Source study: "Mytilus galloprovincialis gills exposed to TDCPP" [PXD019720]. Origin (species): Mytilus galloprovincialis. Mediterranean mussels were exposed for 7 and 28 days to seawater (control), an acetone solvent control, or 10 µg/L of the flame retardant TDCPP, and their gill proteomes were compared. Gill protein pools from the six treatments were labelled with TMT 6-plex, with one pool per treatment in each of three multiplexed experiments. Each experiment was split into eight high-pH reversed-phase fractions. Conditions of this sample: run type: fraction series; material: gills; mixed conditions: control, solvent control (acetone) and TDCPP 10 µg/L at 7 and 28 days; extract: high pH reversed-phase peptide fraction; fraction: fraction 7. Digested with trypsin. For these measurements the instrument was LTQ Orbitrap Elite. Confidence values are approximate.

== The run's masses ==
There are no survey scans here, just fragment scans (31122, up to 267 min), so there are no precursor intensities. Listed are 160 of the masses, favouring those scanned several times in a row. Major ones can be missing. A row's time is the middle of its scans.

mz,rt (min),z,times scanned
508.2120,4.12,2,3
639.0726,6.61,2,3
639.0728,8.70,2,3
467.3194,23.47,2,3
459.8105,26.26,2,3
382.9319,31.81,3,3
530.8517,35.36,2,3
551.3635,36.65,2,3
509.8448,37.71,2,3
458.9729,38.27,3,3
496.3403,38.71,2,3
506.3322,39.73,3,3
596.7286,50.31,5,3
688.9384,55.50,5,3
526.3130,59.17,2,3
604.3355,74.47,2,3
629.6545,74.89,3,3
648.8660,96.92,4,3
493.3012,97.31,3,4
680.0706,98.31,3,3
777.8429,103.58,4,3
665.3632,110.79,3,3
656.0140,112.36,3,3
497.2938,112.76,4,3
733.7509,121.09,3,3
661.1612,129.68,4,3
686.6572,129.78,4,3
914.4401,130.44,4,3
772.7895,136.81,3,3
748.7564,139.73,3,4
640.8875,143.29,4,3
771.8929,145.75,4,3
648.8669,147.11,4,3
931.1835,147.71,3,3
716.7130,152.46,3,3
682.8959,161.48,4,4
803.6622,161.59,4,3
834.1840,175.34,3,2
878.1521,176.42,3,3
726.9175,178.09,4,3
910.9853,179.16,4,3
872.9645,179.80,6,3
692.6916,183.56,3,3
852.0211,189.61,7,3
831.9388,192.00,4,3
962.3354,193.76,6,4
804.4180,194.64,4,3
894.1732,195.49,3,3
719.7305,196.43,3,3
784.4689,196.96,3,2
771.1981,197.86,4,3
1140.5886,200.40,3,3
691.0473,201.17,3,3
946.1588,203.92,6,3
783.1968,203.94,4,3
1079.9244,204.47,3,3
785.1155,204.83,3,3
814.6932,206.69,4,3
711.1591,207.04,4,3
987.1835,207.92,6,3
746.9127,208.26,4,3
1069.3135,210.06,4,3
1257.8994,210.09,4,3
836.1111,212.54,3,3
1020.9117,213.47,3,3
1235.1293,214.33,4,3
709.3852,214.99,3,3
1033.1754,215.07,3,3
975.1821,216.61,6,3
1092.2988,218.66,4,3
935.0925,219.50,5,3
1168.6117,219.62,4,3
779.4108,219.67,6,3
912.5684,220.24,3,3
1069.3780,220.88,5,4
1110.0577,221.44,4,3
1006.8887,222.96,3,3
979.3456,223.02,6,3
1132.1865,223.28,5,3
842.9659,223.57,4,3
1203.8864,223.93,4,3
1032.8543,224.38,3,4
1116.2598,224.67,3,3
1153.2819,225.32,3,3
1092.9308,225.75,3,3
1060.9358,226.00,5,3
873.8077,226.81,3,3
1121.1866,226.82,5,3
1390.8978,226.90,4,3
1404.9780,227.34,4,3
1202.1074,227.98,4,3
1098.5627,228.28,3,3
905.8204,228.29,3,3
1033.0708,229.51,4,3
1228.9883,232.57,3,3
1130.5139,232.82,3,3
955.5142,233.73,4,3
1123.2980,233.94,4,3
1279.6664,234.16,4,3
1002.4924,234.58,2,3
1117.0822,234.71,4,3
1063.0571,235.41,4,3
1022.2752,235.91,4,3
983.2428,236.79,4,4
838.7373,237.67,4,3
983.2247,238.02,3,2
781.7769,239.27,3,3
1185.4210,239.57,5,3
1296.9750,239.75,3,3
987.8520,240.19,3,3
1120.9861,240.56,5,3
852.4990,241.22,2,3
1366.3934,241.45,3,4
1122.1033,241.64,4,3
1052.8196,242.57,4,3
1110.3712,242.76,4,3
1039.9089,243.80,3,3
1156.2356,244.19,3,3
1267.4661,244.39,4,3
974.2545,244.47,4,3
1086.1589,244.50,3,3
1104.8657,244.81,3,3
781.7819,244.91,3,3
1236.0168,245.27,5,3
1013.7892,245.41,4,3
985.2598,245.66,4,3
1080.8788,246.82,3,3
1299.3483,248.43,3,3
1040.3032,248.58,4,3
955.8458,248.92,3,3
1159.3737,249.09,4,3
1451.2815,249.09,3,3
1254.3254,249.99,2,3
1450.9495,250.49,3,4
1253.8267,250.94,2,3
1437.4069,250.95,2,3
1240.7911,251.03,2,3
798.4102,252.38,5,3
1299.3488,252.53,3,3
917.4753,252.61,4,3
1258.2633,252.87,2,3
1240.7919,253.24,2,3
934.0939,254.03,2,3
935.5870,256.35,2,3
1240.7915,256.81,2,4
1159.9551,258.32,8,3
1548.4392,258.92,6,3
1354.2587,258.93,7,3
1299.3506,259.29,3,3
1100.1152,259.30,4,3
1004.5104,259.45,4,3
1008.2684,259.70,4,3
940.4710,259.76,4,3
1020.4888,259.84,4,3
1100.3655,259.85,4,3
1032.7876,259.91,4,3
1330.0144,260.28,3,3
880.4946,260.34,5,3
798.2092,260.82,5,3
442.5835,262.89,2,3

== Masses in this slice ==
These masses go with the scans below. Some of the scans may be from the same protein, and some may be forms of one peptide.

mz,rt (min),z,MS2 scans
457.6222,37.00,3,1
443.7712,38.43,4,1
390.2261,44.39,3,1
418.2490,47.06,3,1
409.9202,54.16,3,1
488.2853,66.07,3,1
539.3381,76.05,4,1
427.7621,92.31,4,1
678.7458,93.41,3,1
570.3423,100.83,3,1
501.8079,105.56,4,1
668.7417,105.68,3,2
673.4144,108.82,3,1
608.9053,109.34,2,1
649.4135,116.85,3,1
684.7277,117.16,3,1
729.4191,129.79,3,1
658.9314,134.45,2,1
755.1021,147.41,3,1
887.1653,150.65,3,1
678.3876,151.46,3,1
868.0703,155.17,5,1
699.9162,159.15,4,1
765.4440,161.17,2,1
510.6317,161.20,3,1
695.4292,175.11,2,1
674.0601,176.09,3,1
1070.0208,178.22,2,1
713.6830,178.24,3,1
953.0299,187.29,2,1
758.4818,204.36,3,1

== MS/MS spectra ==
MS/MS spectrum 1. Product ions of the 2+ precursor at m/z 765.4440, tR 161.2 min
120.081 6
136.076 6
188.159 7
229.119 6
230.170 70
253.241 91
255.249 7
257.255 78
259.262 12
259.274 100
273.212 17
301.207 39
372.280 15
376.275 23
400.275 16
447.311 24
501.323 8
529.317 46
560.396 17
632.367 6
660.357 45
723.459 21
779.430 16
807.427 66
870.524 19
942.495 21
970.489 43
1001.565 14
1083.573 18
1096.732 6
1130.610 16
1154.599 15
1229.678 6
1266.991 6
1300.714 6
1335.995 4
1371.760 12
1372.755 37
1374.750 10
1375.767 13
Putative peptide: (+229.16)-AVEMFYLAK(+229.16), 0.99
Protein: thiopurine S-methyltransferase (MGAL_10B062599, A0A8B6DL36)
Peak identities:
immonium F 120.081
immonium Y 136.076
internal VE 229.119
intact tag 230.170
a1 273.212
b1 301.207
a2 372.280
y1 376.275
b2 400.275
y2 447.311
a3 501.323
b3 529.317
y3 560.396
a4 632.367
b4 660.357
y4 723.459
a5 779.430
b5 807.427
y5 870.524
a6 942.495
b6 970.489
y6 1001.565
b7 1083.573
y7 1130.610
y8 1229.678

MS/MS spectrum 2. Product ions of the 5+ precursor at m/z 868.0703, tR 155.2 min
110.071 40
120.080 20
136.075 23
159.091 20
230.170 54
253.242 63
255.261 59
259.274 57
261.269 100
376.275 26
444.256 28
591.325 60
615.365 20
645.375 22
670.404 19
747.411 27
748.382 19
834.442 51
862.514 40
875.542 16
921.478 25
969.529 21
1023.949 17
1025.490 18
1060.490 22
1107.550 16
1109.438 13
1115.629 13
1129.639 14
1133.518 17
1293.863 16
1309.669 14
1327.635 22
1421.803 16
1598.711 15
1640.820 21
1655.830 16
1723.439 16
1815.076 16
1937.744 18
Putative peptide: (+229.16)-NVNLGQNHILK(+229.16)FDSIK(+229.16)TNIGDGYDASSGVFTAPR, 0.90
Protein: Putative C1q domain containing protein MgC1q11 (MgC1q11, F0V448)
Peak identities:
immonium H 110.071
immonium F 120.080
immonium Y 136.075
intact tag 230.170
y4 444.256
y5 591.325
b4 670.404
y7 747.411
y8 834.442
y9 921.478
b7 969.529
y11 1107.550
b24+++ 1115.629
y13 1327.635

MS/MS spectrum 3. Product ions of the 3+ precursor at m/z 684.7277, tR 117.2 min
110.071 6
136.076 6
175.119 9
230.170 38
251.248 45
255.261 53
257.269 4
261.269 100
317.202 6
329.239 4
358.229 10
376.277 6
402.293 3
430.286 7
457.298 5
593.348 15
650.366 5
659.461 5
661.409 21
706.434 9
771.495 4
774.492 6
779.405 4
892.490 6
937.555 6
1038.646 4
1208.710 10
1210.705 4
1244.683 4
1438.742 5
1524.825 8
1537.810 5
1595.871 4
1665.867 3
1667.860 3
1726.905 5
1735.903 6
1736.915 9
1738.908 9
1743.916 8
Putative peptide: (+229.16)-QVAGSMK(+229.16)LELAQYR, 0.90
Protein: ATP synthase subunit alpha (MGAL_10B056553, A0A8B6CRC1)
Peak identities:
immonium Y 136.076
y1 175.119
intact tag 230.170
b1 358.229
b2 457.298
y5 650.366
y6 779.405
y7 892.490
y12 1595.871

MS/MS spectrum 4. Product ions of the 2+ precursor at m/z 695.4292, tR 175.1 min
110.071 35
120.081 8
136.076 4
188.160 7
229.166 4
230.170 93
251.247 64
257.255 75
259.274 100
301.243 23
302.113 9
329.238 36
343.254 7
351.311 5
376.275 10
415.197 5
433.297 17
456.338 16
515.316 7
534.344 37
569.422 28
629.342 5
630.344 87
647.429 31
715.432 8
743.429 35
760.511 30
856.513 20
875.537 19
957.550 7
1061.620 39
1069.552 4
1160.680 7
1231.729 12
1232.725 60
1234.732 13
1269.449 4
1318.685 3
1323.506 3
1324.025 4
Putative peptide: (+229.16)-VWDIITGK(+229.16), 0.99
Protein: WD repeat-containing protein 61 (MGAL_10B026587, A0A8B6GS64)
Peak identities:
intact tag 230.170
a1 301.243
internal WD 302.113
b1 329.238
y1 376.275
internal WDI 415.197
y2 433.297
b2 515.316
y3 534.344
b3 630.344
y4 647.429
a4 715.432
b4 743.429
y5 760.511
b5 856.513
y6 875.537
y7 1061.620

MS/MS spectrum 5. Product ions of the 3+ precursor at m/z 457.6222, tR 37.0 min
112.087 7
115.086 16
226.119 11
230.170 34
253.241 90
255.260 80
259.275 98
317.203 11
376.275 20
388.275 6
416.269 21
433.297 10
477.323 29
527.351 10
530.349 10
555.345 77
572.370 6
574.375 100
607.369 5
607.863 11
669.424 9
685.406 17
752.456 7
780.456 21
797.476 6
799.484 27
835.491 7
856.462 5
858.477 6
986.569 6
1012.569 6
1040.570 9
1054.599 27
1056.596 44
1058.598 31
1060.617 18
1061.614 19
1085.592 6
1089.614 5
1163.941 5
Putative peptide: (+229.16)-SVRPQPTK(+229.16), 0.99
Protein: Sperm-associated antigen 8 (MGAL_10B089814, A0A8B6HUQ2)
Peak identities:
immonium R-NH3 112.087
intact tag 230.170
b1 317.203
y1 376.275
a2 388.275
b2 416.269
y2 477.323
b3-NH3 555.345
b3 572.370
y3 574.375
b4 669.424
y4-NH3 685.406
b5-NH3 780.456
b5 797.476
y5 799.484

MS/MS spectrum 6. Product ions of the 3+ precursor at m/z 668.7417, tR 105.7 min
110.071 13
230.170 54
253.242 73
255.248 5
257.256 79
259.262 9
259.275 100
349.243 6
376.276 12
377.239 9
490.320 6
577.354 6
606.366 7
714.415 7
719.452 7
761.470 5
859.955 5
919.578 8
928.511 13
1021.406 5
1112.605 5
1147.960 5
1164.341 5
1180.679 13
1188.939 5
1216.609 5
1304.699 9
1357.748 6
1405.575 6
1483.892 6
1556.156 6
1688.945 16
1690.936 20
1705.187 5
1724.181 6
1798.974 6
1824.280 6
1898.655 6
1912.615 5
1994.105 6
Putative peptide: (+229.16)-FLSHVDK(+229.16)ITEK(+229.16), 0.90
Protein: thiopurine S-methyltransferase (MGAL_10B062599, A0A8B6DL36)
Peak identities:
immonium H 110.071
intact tag 230.170
a1 349.243
y1 376.276
b1 377.239
b2 490.320
b3 577.354
y3 606.366
b4 714.415
y4 719.452
b6 928.511

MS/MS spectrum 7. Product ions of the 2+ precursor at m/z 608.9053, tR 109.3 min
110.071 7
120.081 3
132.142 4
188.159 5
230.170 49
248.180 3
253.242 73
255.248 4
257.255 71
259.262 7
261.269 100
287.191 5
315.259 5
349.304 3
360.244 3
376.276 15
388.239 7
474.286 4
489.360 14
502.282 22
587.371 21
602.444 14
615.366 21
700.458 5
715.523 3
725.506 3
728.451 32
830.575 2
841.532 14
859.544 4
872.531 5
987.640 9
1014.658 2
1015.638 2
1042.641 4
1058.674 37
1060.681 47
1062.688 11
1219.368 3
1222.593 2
Putative peptide: (+229.16)-GTNILLK(+229.16), 0.80; or (+229.16)-GTNLLLK(+229.16), 0.10
Protein: WD repeat-containing protein 54 beta-propeller domain-containing protein (MGAL_10B044631, A0A8B6HAV0)
Peak identities under the best match:
intact tag 230.170
b1 287.191
a2 360.244
y1 376.276
b2 388.239
a3 474.286
y2 489.360
b3 502.282
a4 587.371
y3 602.444
b4 615.366
a5 700.458
y4 715.523
b5 728.451
b6 841.532

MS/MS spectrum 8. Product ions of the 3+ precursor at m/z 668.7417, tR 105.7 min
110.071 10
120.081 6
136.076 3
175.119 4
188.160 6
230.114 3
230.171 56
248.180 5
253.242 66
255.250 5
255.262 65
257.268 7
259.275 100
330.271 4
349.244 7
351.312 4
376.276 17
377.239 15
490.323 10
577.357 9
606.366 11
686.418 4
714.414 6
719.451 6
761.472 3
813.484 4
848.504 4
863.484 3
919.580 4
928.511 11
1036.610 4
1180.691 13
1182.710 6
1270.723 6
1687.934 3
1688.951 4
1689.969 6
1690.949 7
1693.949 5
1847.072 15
Same precursor as scan 6 and at about the same time. Shared peaks include scan 6's b1, b2, b3, b4, b6, y1, y3 and y4.
Putative peptide: (+229.16)-FLSHVDK(+229.16)ITEK(+229.16), 0.99
Protein: thiopurine S-methyltransferase (MGAL_10B062599, A0A8B6DL36)
Peak identities:
immonium H 110.071
immonium F 120.081
intact tag 230.171
a1 349.244
y1 376.276
b1 377.239
b2 490.323
b3 577.357
y3 606.366
a4 686.418
b4 714.414
y4 719.451
b5 813.484
b6 928.511

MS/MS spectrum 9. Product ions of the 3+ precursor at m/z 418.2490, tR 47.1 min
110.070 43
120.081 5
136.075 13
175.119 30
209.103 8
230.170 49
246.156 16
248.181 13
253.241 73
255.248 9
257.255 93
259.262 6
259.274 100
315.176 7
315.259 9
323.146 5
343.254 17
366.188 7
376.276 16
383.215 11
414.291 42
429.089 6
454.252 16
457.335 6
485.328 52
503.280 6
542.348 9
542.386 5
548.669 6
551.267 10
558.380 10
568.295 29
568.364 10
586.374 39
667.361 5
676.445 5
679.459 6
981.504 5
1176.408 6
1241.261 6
Putative peptide: (+229.16)-LAATVNAHAR, 0.99
Protein: WD repeat-containing protein 54 beta-propeller domain-containing protein (MGAL_10B044631, A0A8B6HAV0)
Peak identities:
immonium H 110.070
y1 175.119
internal AH 209.103
intact tag 230.170
y2 246.156
a1 315.259
internal NAH 323.146
b1 343.254
y3-NH3 366.188
y3 383.215
b2 414.291
y4 454.252
a3 457.335
b3 485.328
y5-NH3 551.267
a4 558.380
y5 568.295
b4-H2O 568.364
b4 586.374
y6 667.361

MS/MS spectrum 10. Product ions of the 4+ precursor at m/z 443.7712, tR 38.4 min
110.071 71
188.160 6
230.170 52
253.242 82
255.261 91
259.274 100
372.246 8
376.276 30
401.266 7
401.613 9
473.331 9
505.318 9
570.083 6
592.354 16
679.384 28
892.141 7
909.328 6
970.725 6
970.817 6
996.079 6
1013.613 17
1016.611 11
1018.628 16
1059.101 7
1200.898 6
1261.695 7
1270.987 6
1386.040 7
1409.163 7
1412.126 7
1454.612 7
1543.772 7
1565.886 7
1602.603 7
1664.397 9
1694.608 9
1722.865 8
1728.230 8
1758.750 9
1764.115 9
Putative peptide: (+229.16)-K(+229.16)NVHGVSSEK(+229.16), 0.90
Protein: Sperm-associated antigen 8 (MGAL_10B089814, A0A8B6HUQ2)
Peak identities:
immonium H 110.071
intact tag 230.170
y1 376.276
y2 505.318
y3 592.354
y4 679.384

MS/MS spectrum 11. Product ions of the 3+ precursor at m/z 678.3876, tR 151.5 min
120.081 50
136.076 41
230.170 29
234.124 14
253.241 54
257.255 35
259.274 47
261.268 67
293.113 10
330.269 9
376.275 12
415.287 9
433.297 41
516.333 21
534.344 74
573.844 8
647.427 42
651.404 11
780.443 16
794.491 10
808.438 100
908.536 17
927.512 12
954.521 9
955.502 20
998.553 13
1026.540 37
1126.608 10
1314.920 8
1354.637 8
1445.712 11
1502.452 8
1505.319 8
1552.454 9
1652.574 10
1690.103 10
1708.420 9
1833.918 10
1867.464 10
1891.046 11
Putative peptide: K(+229.16)GTYEFAVNFITGK(+229.16), 0.98
Protein: Putative C1q domain containing protein MgC1q11 (MgC1q11, F0V448)
Peak identities:
immonium F 120.081
immonium Y 136.076
intact tag 230.170
internal YE 293.113
a1 330.269
y1 376.275
b2 415.287
y2 433.297
b3 516.333
y3 534.344
y4 647.427
a5 780.443
y5 794.491
b5 808.438
y6 908.536
a6 927.512
b6 955.502
a7 998.553
b7 1026.540

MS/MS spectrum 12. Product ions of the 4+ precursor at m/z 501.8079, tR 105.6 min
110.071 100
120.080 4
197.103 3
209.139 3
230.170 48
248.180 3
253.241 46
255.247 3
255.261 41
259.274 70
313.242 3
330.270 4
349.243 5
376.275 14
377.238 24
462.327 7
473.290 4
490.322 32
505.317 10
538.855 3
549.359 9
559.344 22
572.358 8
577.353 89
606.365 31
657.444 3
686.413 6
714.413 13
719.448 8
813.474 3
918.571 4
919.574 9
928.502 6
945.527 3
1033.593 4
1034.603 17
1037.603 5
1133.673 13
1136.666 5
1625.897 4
The same neutral mass as scan 6, at another charge and at about the same time. The peaks in common include scan 6's b1, b2, b3, b4, b6, y1, y3 and y4.
Putative peptide: (+229.16)-FLSHVDK(+229.16)ITEK(+229.16), 0.99
Protein: thiopurine S-methyltransferase (MGAL_10B062599, A0A8B6DL36)
Peak identities:
immonium H 110.071
immonium F 120.080
intact tag 230.170
a1 349.243
y1 376.275
b1 377.238
a2 462.327
internal DK(+229.16) 473.290
b2 490.322
y2 505.317
y5++ 538.855
a3 549.359
b3-H2O 559.344
internal VDK(+229.16) 572.358
b3 577.353
y3 606.365
a4 686.413
b4 714.413
y4 719.448
b5 813.474
b6 928.502

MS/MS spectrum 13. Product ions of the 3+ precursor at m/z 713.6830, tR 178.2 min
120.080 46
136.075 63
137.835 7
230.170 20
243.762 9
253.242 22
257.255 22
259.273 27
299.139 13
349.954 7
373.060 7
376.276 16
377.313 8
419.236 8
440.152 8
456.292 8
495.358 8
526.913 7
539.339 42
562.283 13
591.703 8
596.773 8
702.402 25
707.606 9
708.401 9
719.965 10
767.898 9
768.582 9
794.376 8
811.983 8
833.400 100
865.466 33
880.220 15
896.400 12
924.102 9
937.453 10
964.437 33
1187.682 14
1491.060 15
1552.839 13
Putative peptide: (+229.16)-SMNVDGMFYYYYK(+229.16), 0.99
Protein: thiopurine S-methyltransferase (MGAL_10B062599, A0A8B6DL36)
Peak identities:
immonium F 120.080
immonium Y 136.075
intact tag 230.170
y1 376.276
y2 539.339
b3 562.283
y3 702.402
b6 833.400
y4 865.466
b7 964.437

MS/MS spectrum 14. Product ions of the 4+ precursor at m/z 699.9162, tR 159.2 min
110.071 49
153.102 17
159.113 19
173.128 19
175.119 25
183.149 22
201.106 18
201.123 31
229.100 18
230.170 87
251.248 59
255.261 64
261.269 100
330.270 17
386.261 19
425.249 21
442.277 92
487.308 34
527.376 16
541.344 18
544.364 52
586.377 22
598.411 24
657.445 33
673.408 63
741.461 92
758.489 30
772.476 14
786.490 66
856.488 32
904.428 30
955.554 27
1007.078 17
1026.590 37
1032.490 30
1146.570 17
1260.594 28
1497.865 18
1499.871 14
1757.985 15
Putative peptide: ISVK(+229.16)EPMQTGIK(+229.16)AVDSLVPIGR, 0.90
Protein: ATP synthase subunit alpha (MGAL_10B056553, A0A8B6CRC1)
Peak identities:
a2 173.128
y1 175.119
b2 201.123
intact tag 230.170
y4-NH3 425.249
y4 442.277
y5 541.344
internal SVK(+229.16) 544.364
internal VK(+229.16)E 586.377
b4 657.445
internal SVK(+229.16)E 673.408
y7 741.461
b5 786.490
y8 856.488
y9 955.554
y10 1026.590

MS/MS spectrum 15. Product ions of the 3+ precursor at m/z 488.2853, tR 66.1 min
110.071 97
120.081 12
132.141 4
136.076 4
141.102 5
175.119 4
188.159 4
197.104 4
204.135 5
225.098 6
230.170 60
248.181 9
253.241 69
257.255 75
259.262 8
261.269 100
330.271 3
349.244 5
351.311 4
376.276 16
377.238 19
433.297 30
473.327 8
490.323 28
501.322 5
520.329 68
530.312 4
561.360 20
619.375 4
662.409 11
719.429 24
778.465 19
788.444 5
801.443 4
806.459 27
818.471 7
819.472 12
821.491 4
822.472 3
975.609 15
Putative peptide: (+229.16)-FLATGSHSGK(+229.16), 0.99
Protein: WD repeat-containing protein 61 (MGAL_10B026587, A0A8B6GS64)
Peak identities:
immonium H 110.071
immonium F 120.081
internal SH-CO 197.104
internal SH 225.098
intact tag 230.170
a1 349.244
y1 376.276
b1 377.238
y2 433.297
b2 490.323
y3 520.329
b3 561.360
b4 662.409
b5 719.429
a6 778.465
b6-H2O 788.444
y6 801.443
b6 806.459

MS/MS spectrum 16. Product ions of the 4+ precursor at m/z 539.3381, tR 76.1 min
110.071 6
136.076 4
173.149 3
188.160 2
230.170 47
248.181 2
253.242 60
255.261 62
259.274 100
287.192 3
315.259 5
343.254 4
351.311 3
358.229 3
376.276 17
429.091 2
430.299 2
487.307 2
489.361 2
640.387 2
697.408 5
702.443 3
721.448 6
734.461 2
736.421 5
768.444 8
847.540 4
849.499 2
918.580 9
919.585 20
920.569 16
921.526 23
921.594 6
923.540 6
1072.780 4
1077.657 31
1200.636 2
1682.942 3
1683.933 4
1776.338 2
Putative peptide: (+229.16)-K(+229.16)VIK(+229.16)DDAGTYK(+229.16), 0.90
Protein: Neural cell adhesion molecule (MGAL_10B029499, A0A8B6EE91)
Peak identities:
immonium Y 136.076
intact tag 230.170
y1 376.276
y3 640.387
y4 697.408
y5 768.444

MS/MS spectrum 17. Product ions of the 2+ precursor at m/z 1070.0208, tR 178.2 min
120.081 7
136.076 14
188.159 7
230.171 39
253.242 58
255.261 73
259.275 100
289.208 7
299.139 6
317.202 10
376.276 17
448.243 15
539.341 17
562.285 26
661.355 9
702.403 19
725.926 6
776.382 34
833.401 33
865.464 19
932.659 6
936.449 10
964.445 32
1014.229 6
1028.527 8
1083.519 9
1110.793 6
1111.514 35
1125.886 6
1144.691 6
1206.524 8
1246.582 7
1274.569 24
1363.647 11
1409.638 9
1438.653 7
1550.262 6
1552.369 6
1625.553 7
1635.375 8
Same neutral mass as scan 13, in a different charge state and at about the same time. Recurring here: that scan's b3, b6, b7, y1, y2, y3 and y4.
Putative peptide: (+229.16)-SMNVDGMFYYYYK(+229.16), 0.99
Protein: thiopurine S-methyltransferase (MGAL_10B062599, A0A8B6DL36)
Peak identities:
immonium F 120.081
immonium Y 136.076
intact tag 230.171
a1 289.208
b1 317.202
y1 376.276
b2 448.243
y2 539.341
b3 562.285
b4 661.355
y3 702.403
b5 776.382
b6 833.401
y4 865.464
a7 936.449
b7 964.445
y5 1028.527
a8 1083.519
b8 1111.514
a9 1246.582
b9 1274.569
y8 1363.647

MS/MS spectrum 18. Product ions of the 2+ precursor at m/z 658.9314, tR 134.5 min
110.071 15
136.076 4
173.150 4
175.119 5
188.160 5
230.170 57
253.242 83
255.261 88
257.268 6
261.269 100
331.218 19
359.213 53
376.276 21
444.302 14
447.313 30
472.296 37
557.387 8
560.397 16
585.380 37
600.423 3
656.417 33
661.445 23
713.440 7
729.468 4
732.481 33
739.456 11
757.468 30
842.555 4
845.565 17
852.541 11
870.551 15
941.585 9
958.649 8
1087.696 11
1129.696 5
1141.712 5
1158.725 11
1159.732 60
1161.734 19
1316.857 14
Putative peptide: (+229.16)-ELLATIAK(+229.16), 0.99
Protein: ATP synthase subunit alpha (MGAL_10B056553, A0A8B6CRC1)
Peak identities:
intact tag 230.170
a1 331.218
b1 359.213
y1 376.276
a2 444.302
y2 447.313
b2 472.296
a3 557.387
y3 560.397
b3 585.380
b4 656.417
y4 661.445
a5 729.468
y5 732.481
b5-H2O 739.456
b5 757.468
a6 842.555
y6 845.565
b6-H2O 852.541
b6 870.551
b7 941.585
y7 958.649
p 1316.857

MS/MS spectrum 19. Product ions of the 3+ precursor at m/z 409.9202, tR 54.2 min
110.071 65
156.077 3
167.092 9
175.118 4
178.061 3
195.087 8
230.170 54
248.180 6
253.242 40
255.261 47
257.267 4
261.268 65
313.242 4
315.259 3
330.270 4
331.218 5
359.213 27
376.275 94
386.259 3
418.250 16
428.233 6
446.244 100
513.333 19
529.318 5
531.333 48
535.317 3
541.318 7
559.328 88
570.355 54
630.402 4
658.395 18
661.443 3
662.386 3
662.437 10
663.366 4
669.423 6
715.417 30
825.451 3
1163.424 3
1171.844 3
Putative peptide: (+229.16)-ESLVGHK(+229.16), 0.99
Protein: WD repeat-containing protein 54 beta-propeller domain-containing protein (MGAL_10B044631, A0A8B6HAV0)
Peak identities:
immonium H 110.071
internal GH-CO 167.092
internal GH 195.087
intact tag 230.170
a1 331.218
b1 359.213
y1 376.275
a2 418.250
b2-H2O 428.233
b2 446.244
y2 513.333
a3 531.333
b3-H2O 541.318
b3 559.328
y3 570.355
a4 630.402
b4 658.395
y4 669.423
b5 715.417

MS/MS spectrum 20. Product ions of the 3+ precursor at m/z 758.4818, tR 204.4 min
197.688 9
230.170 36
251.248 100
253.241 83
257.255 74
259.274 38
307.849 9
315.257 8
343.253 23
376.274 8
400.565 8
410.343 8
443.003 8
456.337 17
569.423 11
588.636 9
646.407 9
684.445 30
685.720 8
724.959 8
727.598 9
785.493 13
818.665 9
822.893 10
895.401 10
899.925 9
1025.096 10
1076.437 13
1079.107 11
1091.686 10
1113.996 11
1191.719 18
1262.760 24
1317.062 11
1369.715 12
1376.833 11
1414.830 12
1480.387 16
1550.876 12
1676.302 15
Putative peptide: (+229.16)-LLLDTLLATDELK(+229.16)K(+229.16), 0.99
Protein: Uncharacterized protein (MGAL_10B051142, A0A8B6FGN6)
Peak identities:
intact tag 230.170
a1 315.257
b1 343.253
y1 376.274
b2 456.337
b3 569.423
b4 684.445
b5 785.493
y6 1191.719
y7 1262.760

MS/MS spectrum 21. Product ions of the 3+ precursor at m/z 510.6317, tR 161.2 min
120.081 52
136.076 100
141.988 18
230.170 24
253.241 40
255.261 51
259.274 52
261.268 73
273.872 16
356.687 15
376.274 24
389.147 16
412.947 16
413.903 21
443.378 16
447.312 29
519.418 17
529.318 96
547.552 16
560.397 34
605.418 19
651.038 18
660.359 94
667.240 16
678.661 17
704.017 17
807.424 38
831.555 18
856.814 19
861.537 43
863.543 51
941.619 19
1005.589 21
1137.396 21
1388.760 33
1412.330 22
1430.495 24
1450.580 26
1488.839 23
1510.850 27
Same neutral mass as scan 1, at another charge and at about the same time. Recurring here: scan 1's b3, b4, b5, y1, y2 and y3.
Putative peptide: (+229.16)-AVEMFYLAK(+229.16), 0.99
Protein: thiopurine S-methyltransferase (MGAL_10B062599, A0A8B6DL36)
Peak identities:
immonium F 120.081
immonium Y 136.076
intact tag 230.170
y1 376.274
y2 447.312
b3 529.318
y3 560.397
b4 660.359
b5 807.424

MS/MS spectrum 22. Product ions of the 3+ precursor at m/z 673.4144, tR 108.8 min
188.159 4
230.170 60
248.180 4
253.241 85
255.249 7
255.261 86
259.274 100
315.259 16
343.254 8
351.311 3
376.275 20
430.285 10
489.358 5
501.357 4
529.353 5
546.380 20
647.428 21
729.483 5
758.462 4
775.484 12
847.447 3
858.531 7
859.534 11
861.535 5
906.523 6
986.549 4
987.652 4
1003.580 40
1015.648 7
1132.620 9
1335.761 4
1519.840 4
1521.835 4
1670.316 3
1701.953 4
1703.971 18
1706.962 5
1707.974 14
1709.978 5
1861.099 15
Putative peptide: (+229.16)-ISVK(+229.16)EPMQTGIK(+229.16), 0.99
Protein: ATP synthase subunit alpha (MGAL_10B056553, A0A8B6CRC1)
Peak identities:
intact tag 230.170
a1 315.259
b1 343.254
y1 376.275
b2 430.285
y2 489.358
a3 501.357
b3 529.353
y3 546.380
y4 647.428
y5-NH3 758.462
y5 775.484
y6 906.523
y7-NH3 986.549
a5 987.652
y7 1003.580
b5 1015.648
y8 1132.620

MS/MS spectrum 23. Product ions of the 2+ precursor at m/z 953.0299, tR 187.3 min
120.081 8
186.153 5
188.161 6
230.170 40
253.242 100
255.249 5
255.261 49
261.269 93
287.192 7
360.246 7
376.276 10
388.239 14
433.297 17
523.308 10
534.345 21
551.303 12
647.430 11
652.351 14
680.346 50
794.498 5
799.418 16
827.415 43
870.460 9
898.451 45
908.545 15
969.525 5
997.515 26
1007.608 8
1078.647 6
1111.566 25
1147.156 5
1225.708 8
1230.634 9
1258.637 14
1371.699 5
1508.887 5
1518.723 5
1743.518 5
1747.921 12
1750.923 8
Against scan 11, this peptide measures about 128.10 Da lighter. Recurring here: scan 11's y1, y2, y3, y4, y5 and y6. Shifted by that mass: scan 11's b2 to 287.192 (b1 here), b3 to 388.239 (b2 here), b5 to 680.346 (b4 here), b6 to 827.415 (b5 here), b7 to 898.451 (b6 here).
Putative peptide: (+229.16)-GTYEFAVNFITGK(+229.16), 0.99
Protein: Putative C1q domain containing protein MgC1q11 (MgC1q11, F0V448)
Peak identities:
immonium F 120.081
intact tag 230.170
b1 287.192
a2 360.246
y1 376.276
b2 388.239
y2 433.297
a3 523.308
y3 534.345
b3 551.303
y4 647.430
a4 652.351
b4 680.346
y5 794.498
a5 799.418
b5 827.415
a6 870.460
b6 898.451
y6 908.545
a7 969.525
b7 997.515
y7 1007.608
y8 1078.647
b8 1111.566
y9 1225.708
a9 1230.634
b9 1258.637

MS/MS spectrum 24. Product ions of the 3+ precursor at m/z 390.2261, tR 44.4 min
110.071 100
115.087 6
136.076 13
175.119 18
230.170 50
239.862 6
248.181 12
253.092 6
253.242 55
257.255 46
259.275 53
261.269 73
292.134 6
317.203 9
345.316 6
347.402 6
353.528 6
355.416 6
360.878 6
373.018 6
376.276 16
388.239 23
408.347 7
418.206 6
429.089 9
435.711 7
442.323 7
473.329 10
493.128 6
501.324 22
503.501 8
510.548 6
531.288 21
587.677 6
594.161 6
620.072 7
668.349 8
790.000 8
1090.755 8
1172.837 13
Putative peptide: (+229.16)-SALHLENR, 0.99
Protein: Regulator of nonsense transcripts 2 (MGAL_10B065057, A0A8B6GDM1)
Peak identities:
immonium H 110.071
y1 175.119
intact tag 230.170
b1 317.203
b2 388.239
y3 418.206
a3 473.329
b3 501.324
y4 531.288
y5 668.349

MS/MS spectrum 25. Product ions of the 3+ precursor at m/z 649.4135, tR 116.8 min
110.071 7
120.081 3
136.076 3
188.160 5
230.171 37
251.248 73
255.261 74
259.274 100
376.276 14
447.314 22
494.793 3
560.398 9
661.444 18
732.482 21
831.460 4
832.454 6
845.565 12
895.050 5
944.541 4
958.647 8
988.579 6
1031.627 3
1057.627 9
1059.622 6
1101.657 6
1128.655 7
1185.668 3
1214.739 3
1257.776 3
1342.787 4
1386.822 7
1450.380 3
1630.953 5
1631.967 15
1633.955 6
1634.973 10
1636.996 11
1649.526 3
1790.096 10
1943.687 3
Against scan 18, the neutral mass is about 629.37 Da heavier. Shared peaks include that scan's y1, y2, y3, y4, y5, y6 and y7. Moved by the same mass: that scan's b1 to 988.579 (b5 here), b2 to 1101.657 (b6 here), b3 to 1214.739 (b7 here), b5 to 1386.822 (b9 here).
Putative peptide: (+229.16)-GSQK(+229.16)ELLATIAK(+229.16), 0.99
Protein: ATP synthase subunit alpha (MGAL_10B056553, A0A8B6CRC1)
Peak identities:
intact tag 230.171
y1 376.276
y2 447.314
b5++ 494.793
y3 560.398
y4 661.444
y5 732.482
y6 845.565
y7 958.647
b5 988.579
b6 1101.657
b7 1214.739
b9 1386.822

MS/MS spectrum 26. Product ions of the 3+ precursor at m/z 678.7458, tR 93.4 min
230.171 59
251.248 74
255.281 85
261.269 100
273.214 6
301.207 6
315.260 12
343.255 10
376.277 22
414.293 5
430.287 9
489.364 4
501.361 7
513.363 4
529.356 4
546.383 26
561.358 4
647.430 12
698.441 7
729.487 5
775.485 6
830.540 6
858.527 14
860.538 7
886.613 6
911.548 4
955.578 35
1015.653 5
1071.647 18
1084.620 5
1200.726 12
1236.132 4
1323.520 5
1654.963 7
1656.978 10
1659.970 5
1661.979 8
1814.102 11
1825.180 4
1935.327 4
Relative to scan 22, the neutral mass is about 15.99 Da heavier. Shared peaks include scan 22's b2, b3, b5, y1, y2, y3, y4 and y5.
Putative peptide: (+229.16)-ISVK(+229.16)EPM(+15.99)QTGIK(+229.16), 0.99
Protein: ATP synthase subunit alpha (MGAL_10B056553, A0A8B6CRC1)
Peak identities:
intact tag 230.171
a1 315.260
b1 343.255
y1 376.277
b2 430.287
y2 489.364
a3 501.361
b3 529.356
y3 546.383
y4 647.430
y5 775.485
y6-CH4SO 858.527
b4 886.613
y7-CH4SO 955.578
b5 1015.653
y8-CH4SO 1084.620

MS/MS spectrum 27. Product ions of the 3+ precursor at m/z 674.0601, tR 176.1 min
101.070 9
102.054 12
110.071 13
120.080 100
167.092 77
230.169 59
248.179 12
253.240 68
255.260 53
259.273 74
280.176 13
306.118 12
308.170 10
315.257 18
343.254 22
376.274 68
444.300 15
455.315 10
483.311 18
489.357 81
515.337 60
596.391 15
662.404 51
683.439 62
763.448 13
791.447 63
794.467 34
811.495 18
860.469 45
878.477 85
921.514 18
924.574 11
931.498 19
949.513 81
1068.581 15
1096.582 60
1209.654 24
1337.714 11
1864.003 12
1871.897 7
Putative peptide: (+229.16)-ITAFESAFLQH(+57.02)IK(+229.16), 0.90
Protein: ATP synthase subunit alpha (MGAL_10B056553, A0A8B6CRC1)
Peak identities:
immonium Q 101.070
immonium E 102.054
immonium H 110.071
immonium F 120.080
intact tag 230.169
internal H(+57.02)I-CO 280.176
internal H(+57.02)I 308.170
a1 315.257
b1 343.254
y1 376.274
b2 444.300
y2 489.357
b3 515.337
b4 662.404
y3 683.439
a5 763.448
b5 791.447
y4-NH3 794.467
y4 811.495
b6-H2O 860.469
b6 878.477
a7 921.514
y5 924.574
b7-H2O 931.498
b7 949.513
a8 1068.581
b8 1096.582
b10 1337.714

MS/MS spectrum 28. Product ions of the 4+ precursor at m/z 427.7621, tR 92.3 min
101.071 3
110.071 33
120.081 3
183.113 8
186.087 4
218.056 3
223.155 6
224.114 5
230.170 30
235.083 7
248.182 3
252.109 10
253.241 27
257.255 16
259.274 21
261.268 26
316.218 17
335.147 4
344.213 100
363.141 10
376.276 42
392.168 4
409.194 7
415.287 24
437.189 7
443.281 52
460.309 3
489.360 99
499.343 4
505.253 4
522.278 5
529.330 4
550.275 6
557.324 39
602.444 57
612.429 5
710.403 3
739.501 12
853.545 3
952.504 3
Putative peptide: (+229.16)-NVNLGQNHILK(+229.16), 0.99
Protein: Putative C1q domain containing protein MgC1q11 (MgC1q11, F0V448)
Peak identities:
immonium Q 101.071
immonium H 110.071
internal GQ 186.087
internal NH-CO 224.114
intact tag 230.170
internal NH 252.109
a1 316.218
b1 344.213
y1 376.276
a2 415.287
internal GQNH 437.189
b2 443.281
y2 489.360
a3 529.330
b3 557.324
y3 602.444
b5-NH3 710.403
y4 739.501
y5 853.545
b7-NH3 952.504

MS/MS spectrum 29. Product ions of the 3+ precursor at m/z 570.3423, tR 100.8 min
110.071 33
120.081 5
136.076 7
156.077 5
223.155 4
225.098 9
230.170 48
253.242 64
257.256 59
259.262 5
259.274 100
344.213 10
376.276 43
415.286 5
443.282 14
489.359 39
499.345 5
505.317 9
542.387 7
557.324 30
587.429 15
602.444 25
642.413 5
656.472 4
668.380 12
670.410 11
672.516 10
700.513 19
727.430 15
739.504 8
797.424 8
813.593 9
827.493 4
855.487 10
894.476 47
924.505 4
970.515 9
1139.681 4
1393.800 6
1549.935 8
Compared with scan 28, this peptide measures about 0.99 Da heavier. Shared peaks include that scan's b1, b2, b3, y1, y2, y3 and y4.
Putative peptide: (+229.16)-NVNLGQN(+0.98)HILK(+229.16), 0.98
Protein: Putative C1q domain containing protein MgC1q11 (MgC1q11, F0V448)
Peak identities:
immonium H 110.071
intact tag 230.170
b1 344.213
y1 376.276
a2 415.286
b2 443.282
y2 489.359
b3 557.324
y3 602.444
a4 642.413
b4 670.410
b5 727.430
y4 739.504
a6 827.493
b6 855.487
b7 970.515

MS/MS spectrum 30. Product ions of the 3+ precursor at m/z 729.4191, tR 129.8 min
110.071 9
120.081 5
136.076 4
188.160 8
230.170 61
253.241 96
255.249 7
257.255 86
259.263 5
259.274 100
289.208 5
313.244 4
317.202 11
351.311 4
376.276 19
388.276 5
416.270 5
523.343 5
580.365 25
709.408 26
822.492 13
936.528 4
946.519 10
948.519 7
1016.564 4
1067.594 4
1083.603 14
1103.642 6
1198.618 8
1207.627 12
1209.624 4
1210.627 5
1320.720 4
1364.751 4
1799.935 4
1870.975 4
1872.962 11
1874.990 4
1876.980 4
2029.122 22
Putative peptide: (+229.16)-SVTNK(+229.16)DFNIEGFK(+229.16), 0.99
Protein: Sperm-associated antigen 8 (MGAL_10B089814, A0A8B6HUQ2)
Peak identities:
immonium F 120.081
intact tag 230.170
a1 289.208
b1 317.202
y1 376.276
a2 388.276
b2 416.270
y2 523.343
y3 580.365
y4 709.408
y5 822.492
y6 936.528
y7 1083.603
b6 1103.642
y8 1198.618
b8 1364.751

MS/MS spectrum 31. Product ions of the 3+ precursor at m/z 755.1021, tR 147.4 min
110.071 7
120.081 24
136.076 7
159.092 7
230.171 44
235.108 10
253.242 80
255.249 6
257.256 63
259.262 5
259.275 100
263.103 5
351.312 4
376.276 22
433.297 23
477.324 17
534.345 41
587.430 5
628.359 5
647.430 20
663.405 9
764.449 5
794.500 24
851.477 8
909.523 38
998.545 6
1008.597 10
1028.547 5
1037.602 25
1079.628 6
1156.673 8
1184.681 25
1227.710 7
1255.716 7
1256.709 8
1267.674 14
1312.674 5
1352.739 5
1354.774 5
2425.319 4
Compared with scan 11, the neutral mass is about 230.14 Da heavier. Shared peaks include scan 11's y1, y2, y3, y4 and y5.
Putative peptide: (+229.16)-K(+229.16)GTYEFAVN(+0.98)FITGK(+229.16), 0.99
Protein: Putative C1q domain containing protein MgC1q11 (MgC1q11, F0V448)
Peak identities:
immonium F 120.081
immonium Y 136.076
intact tag 230.171
y1 376.276
y2 433.297
y3 534.345
b1 587.430
b7++ 628.359
y4 647.430
y5 794.500
y6 909.523
y7 1008.597
b5 1037.602
y8 1079.628
a6 1156.673
b6 1184.681
a7 1227.710
b7 1255.716
b7 isotope 1256.709
b8 1354.774

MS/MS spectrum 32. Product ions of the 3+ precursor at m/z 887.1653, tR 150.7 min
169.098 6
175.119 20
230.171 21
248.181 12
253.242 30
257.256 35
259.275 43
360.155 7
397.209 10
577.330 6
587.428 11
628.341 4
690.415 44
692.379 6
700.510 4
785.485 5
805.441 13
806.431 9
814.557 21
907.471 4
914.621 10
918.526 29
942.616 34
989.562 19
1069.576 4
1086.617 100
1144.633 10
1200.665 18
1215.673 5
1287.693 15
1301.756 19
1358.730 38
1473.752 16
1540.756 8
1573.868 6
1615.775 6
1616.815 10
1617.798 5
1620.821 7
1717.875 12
Putative peptide: (+229.16)-K(+229.16)LNQPFDASNPALDLTTSIR, 0.99
Protein: Bag6 BAG-similar domain-containing protein (MGAL_10B012304, A0A8B6BRW4)
Peak identities:
internal PA 169.098
y1 175.119
intact tag 230.171
internal PFD 360.155
internal PALD 397.209
y5 577.330
b1 587.428
y6 690.415
b2 700.510
y7 805.441
b3 814.557
a4 914.621
y8 918.526
b4 942.616
y9 989.562
y10 1086.617
y11 1200.665
y12 1287.693
b7 1301.756
y13 1358.730
y14 1473.752
b10 1573.868
y15 1620.821
y16 1717.875

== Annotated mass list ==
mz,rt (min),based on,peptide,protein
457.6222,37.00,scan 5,(+229.16)-SVRPQPTK(+229.16),Sperm-associated antigen 8 (A0A8B6HUQ2)
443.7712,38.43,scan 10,(+229.16)-K(+229.16)NVHGVSSEK(+229.16),Sperm-associated antigen 8 (A0A8B6HUQ2)
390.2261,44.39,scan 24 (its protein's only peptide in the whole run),(+229.16)-SALHLENR,Regulator of nonsense transcripts 2 (A0A8B6GDM1) (rests on one peptide)
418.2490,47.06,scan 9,(+229.16)-LAATVNAHAR,WD repeat-containing protein 54 beta-propeller domain-containing protein (A0A8B6HAV0)
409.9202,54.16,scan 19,(+229.16)-ESLVGHK(+229.16),WD repeat-containing protein 54 beta-propeller domain-containing protein (A0A8B6HAV0)
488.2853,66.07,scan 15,(+229.16)-FLATGSHSGK(+229.16),WD repeat-containing protein 61 (A0A8B6GS64)
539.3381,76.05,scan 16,(+229.16)-K(+229.16)VIK(+229.16)DDAGTYK(+229.16),Neural cell adhesion molecule (A0A8B6EE91)
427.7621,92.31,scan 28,(+229.16)-NVNLGQNHILK(+229.16),MgC1q11
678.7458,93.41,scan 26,(+229.16)-ISVK(+229.16)EPM(+15.99)QTGIK(+229.16),ATP synthase subunit alpha (A0A8B6CRC1)
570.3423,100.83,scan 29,(+229.16)-NVNLGQN(+0.98)HILK(+229.16),MgC1q11
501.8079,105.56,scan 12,(+229.16)-FLSHVDK(+229.16)ITEK(+229.16),thiopurine S-methyltransferase (A0A8B6DL36)
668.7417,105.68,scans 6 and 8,(+229.16)-FLSHVDK(+229.16)ITEK(+229.16),thiopurine S-methyltransferase (A0A8B6DL36)
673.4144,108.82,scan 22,(+229.16)-ISVK(+229.16)EPMQTGIK(+229.16),ATP synthase subunit alpha (A0A8B6CRC1)
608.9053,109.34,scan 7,(+229.16)-GTNILLK(+229.16) (I or L uncertain),WD repeat-containing protein 54 beta-propeller domain-containing protein (A0A8B6HAV0)
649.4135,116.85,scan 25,(+229.16)-GSQK(+229.16)ELLATIAK(+229.16),ATP synthase subunit alpha (A0A8B6CRC1)
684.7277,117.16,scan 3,(+229.16)-QVAGSMK(+229.16)LELAQYR,ATP synthase subunit alpha (A0A8B6CRC1)
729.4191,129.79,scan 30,(+229.16)-SVTNK(+229.16)DFNIEGFK(+229.16),Sperm-associated antigen 8 (A0A8B6HUQ2)
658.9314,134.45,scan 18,(+229.16)-ELLATIAK(+229.16),ATP synthase subunit alpha (A0A8B6CRC1)
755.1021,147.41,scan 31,(+229.16)-K(+229.16)GTYEFAVN(+0.98)FITGK(+229.16),MgC1q11
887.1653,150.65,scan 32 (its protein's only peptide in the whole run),(+229.16)-K(+229.16)LNQPFDASNPALDLTTSIR,Bag6 BAG-similar domain-containing protein (A0A8B6BRW4) (rests on one peptide)
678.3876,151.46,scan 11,K(+229.16)GTYEFAVNFITGK(+229.16),MgC1q11
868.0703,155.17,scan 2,(+229.16)-NVNLGQNHILK(+229.16)FDSIK(+229.16)TNIGDGYDASSGVFTAPR,MgC1q11
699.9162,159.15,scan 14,ISVK(+229.16)EPMQTGIK(+229.16)AVDSLVPIGR,ATP synthase subunit alpha (A0A8B6CRC1)
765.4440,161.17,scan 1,(+229.16)-AVEMFYLAK(+229.16),thiopurine S-methyltransferase (A0A8B6DL36)
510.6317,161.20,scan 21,(+229.16)-AVEMFYLAK(+229.16),thiopurine S-methyltransferase (A0A8B6DL36)
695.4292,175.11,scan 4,(+229.16)-VWDIITGK(+229.16),WD repeat-containing protein 61 (A0A8B6GS64)
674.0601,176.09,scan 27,(+229.16)-ITAFESAFLQH(+57.02)IK(+229.16),ATP synthase subunit alpha (A0A8B6CRC1)
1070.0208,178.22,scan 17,(+229.16)-SMNVDGMFYYYYK(+229.16),thiopurine S-methyltransferase (A0A8B6DL36)
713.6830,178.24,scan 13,(+229.16)-SMNVDGMFYYYYK(+229.16),thiopurine S-methyltransferase (A0A8B6DL36)
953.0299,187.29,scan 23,(+229.16)-GTYEFAVNFITGK(+229.16),MgC1q11
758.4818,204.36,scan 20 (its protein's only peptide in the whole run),(+229.16)-LLLDTLLATDELK(+229.16)K(+229.16),Uncharacterized protein (A0A8B6FGN6) (rests on one peptide)

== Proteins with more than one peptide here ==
- Scans 1, 6, 8, 12, 13, 17 and 21: 3 peptides of thiopurine S-methyltransferase (MGAL_10B062599, A0A8B6DL36). These scans cover residues 23-33, 47-55 and 199-211 of its 214 residues.
- Scans 2, 11, 23, 28, 29 and 31: 4 peptides of Putative C1q domain containing protein MgC1q11 (MgC1q11, F0V448). These scans cover residues 65-112 of its 179 residues.
- Scans 3, 14, 18, 22, 25, 26 and 27: 6 peptides of ATP synthase subunit alpha (MGAL_10B056553, A0A8B6CRC1). These scans cover residues 181-202, 426-439 and 502-526 of its 551 residues.
- Scans 4 and 15: 2 peptides of WD repeat-containing protein 61 (MGAL_10B026587, A0A8B6GS64). These scans cover residues 91-98 and 121-130 of its 307 residues.
- Scans 5, 10 and 30: 3 peptides of Sperm-associated antigen 8 (MGAL_10B089814, A0A8B6HUQ2). These scans cover residues 123-143 and 161-170 of its 204 residues.
- Scans 7, 9 and 19: 3 peptides of WD repeat-containing protein 54 beta-propeller domain-containing protein (MGAL_10B044631, A0A8B6HAV0). These scans cover residues 156-169 and 244-253 of its 331 residues.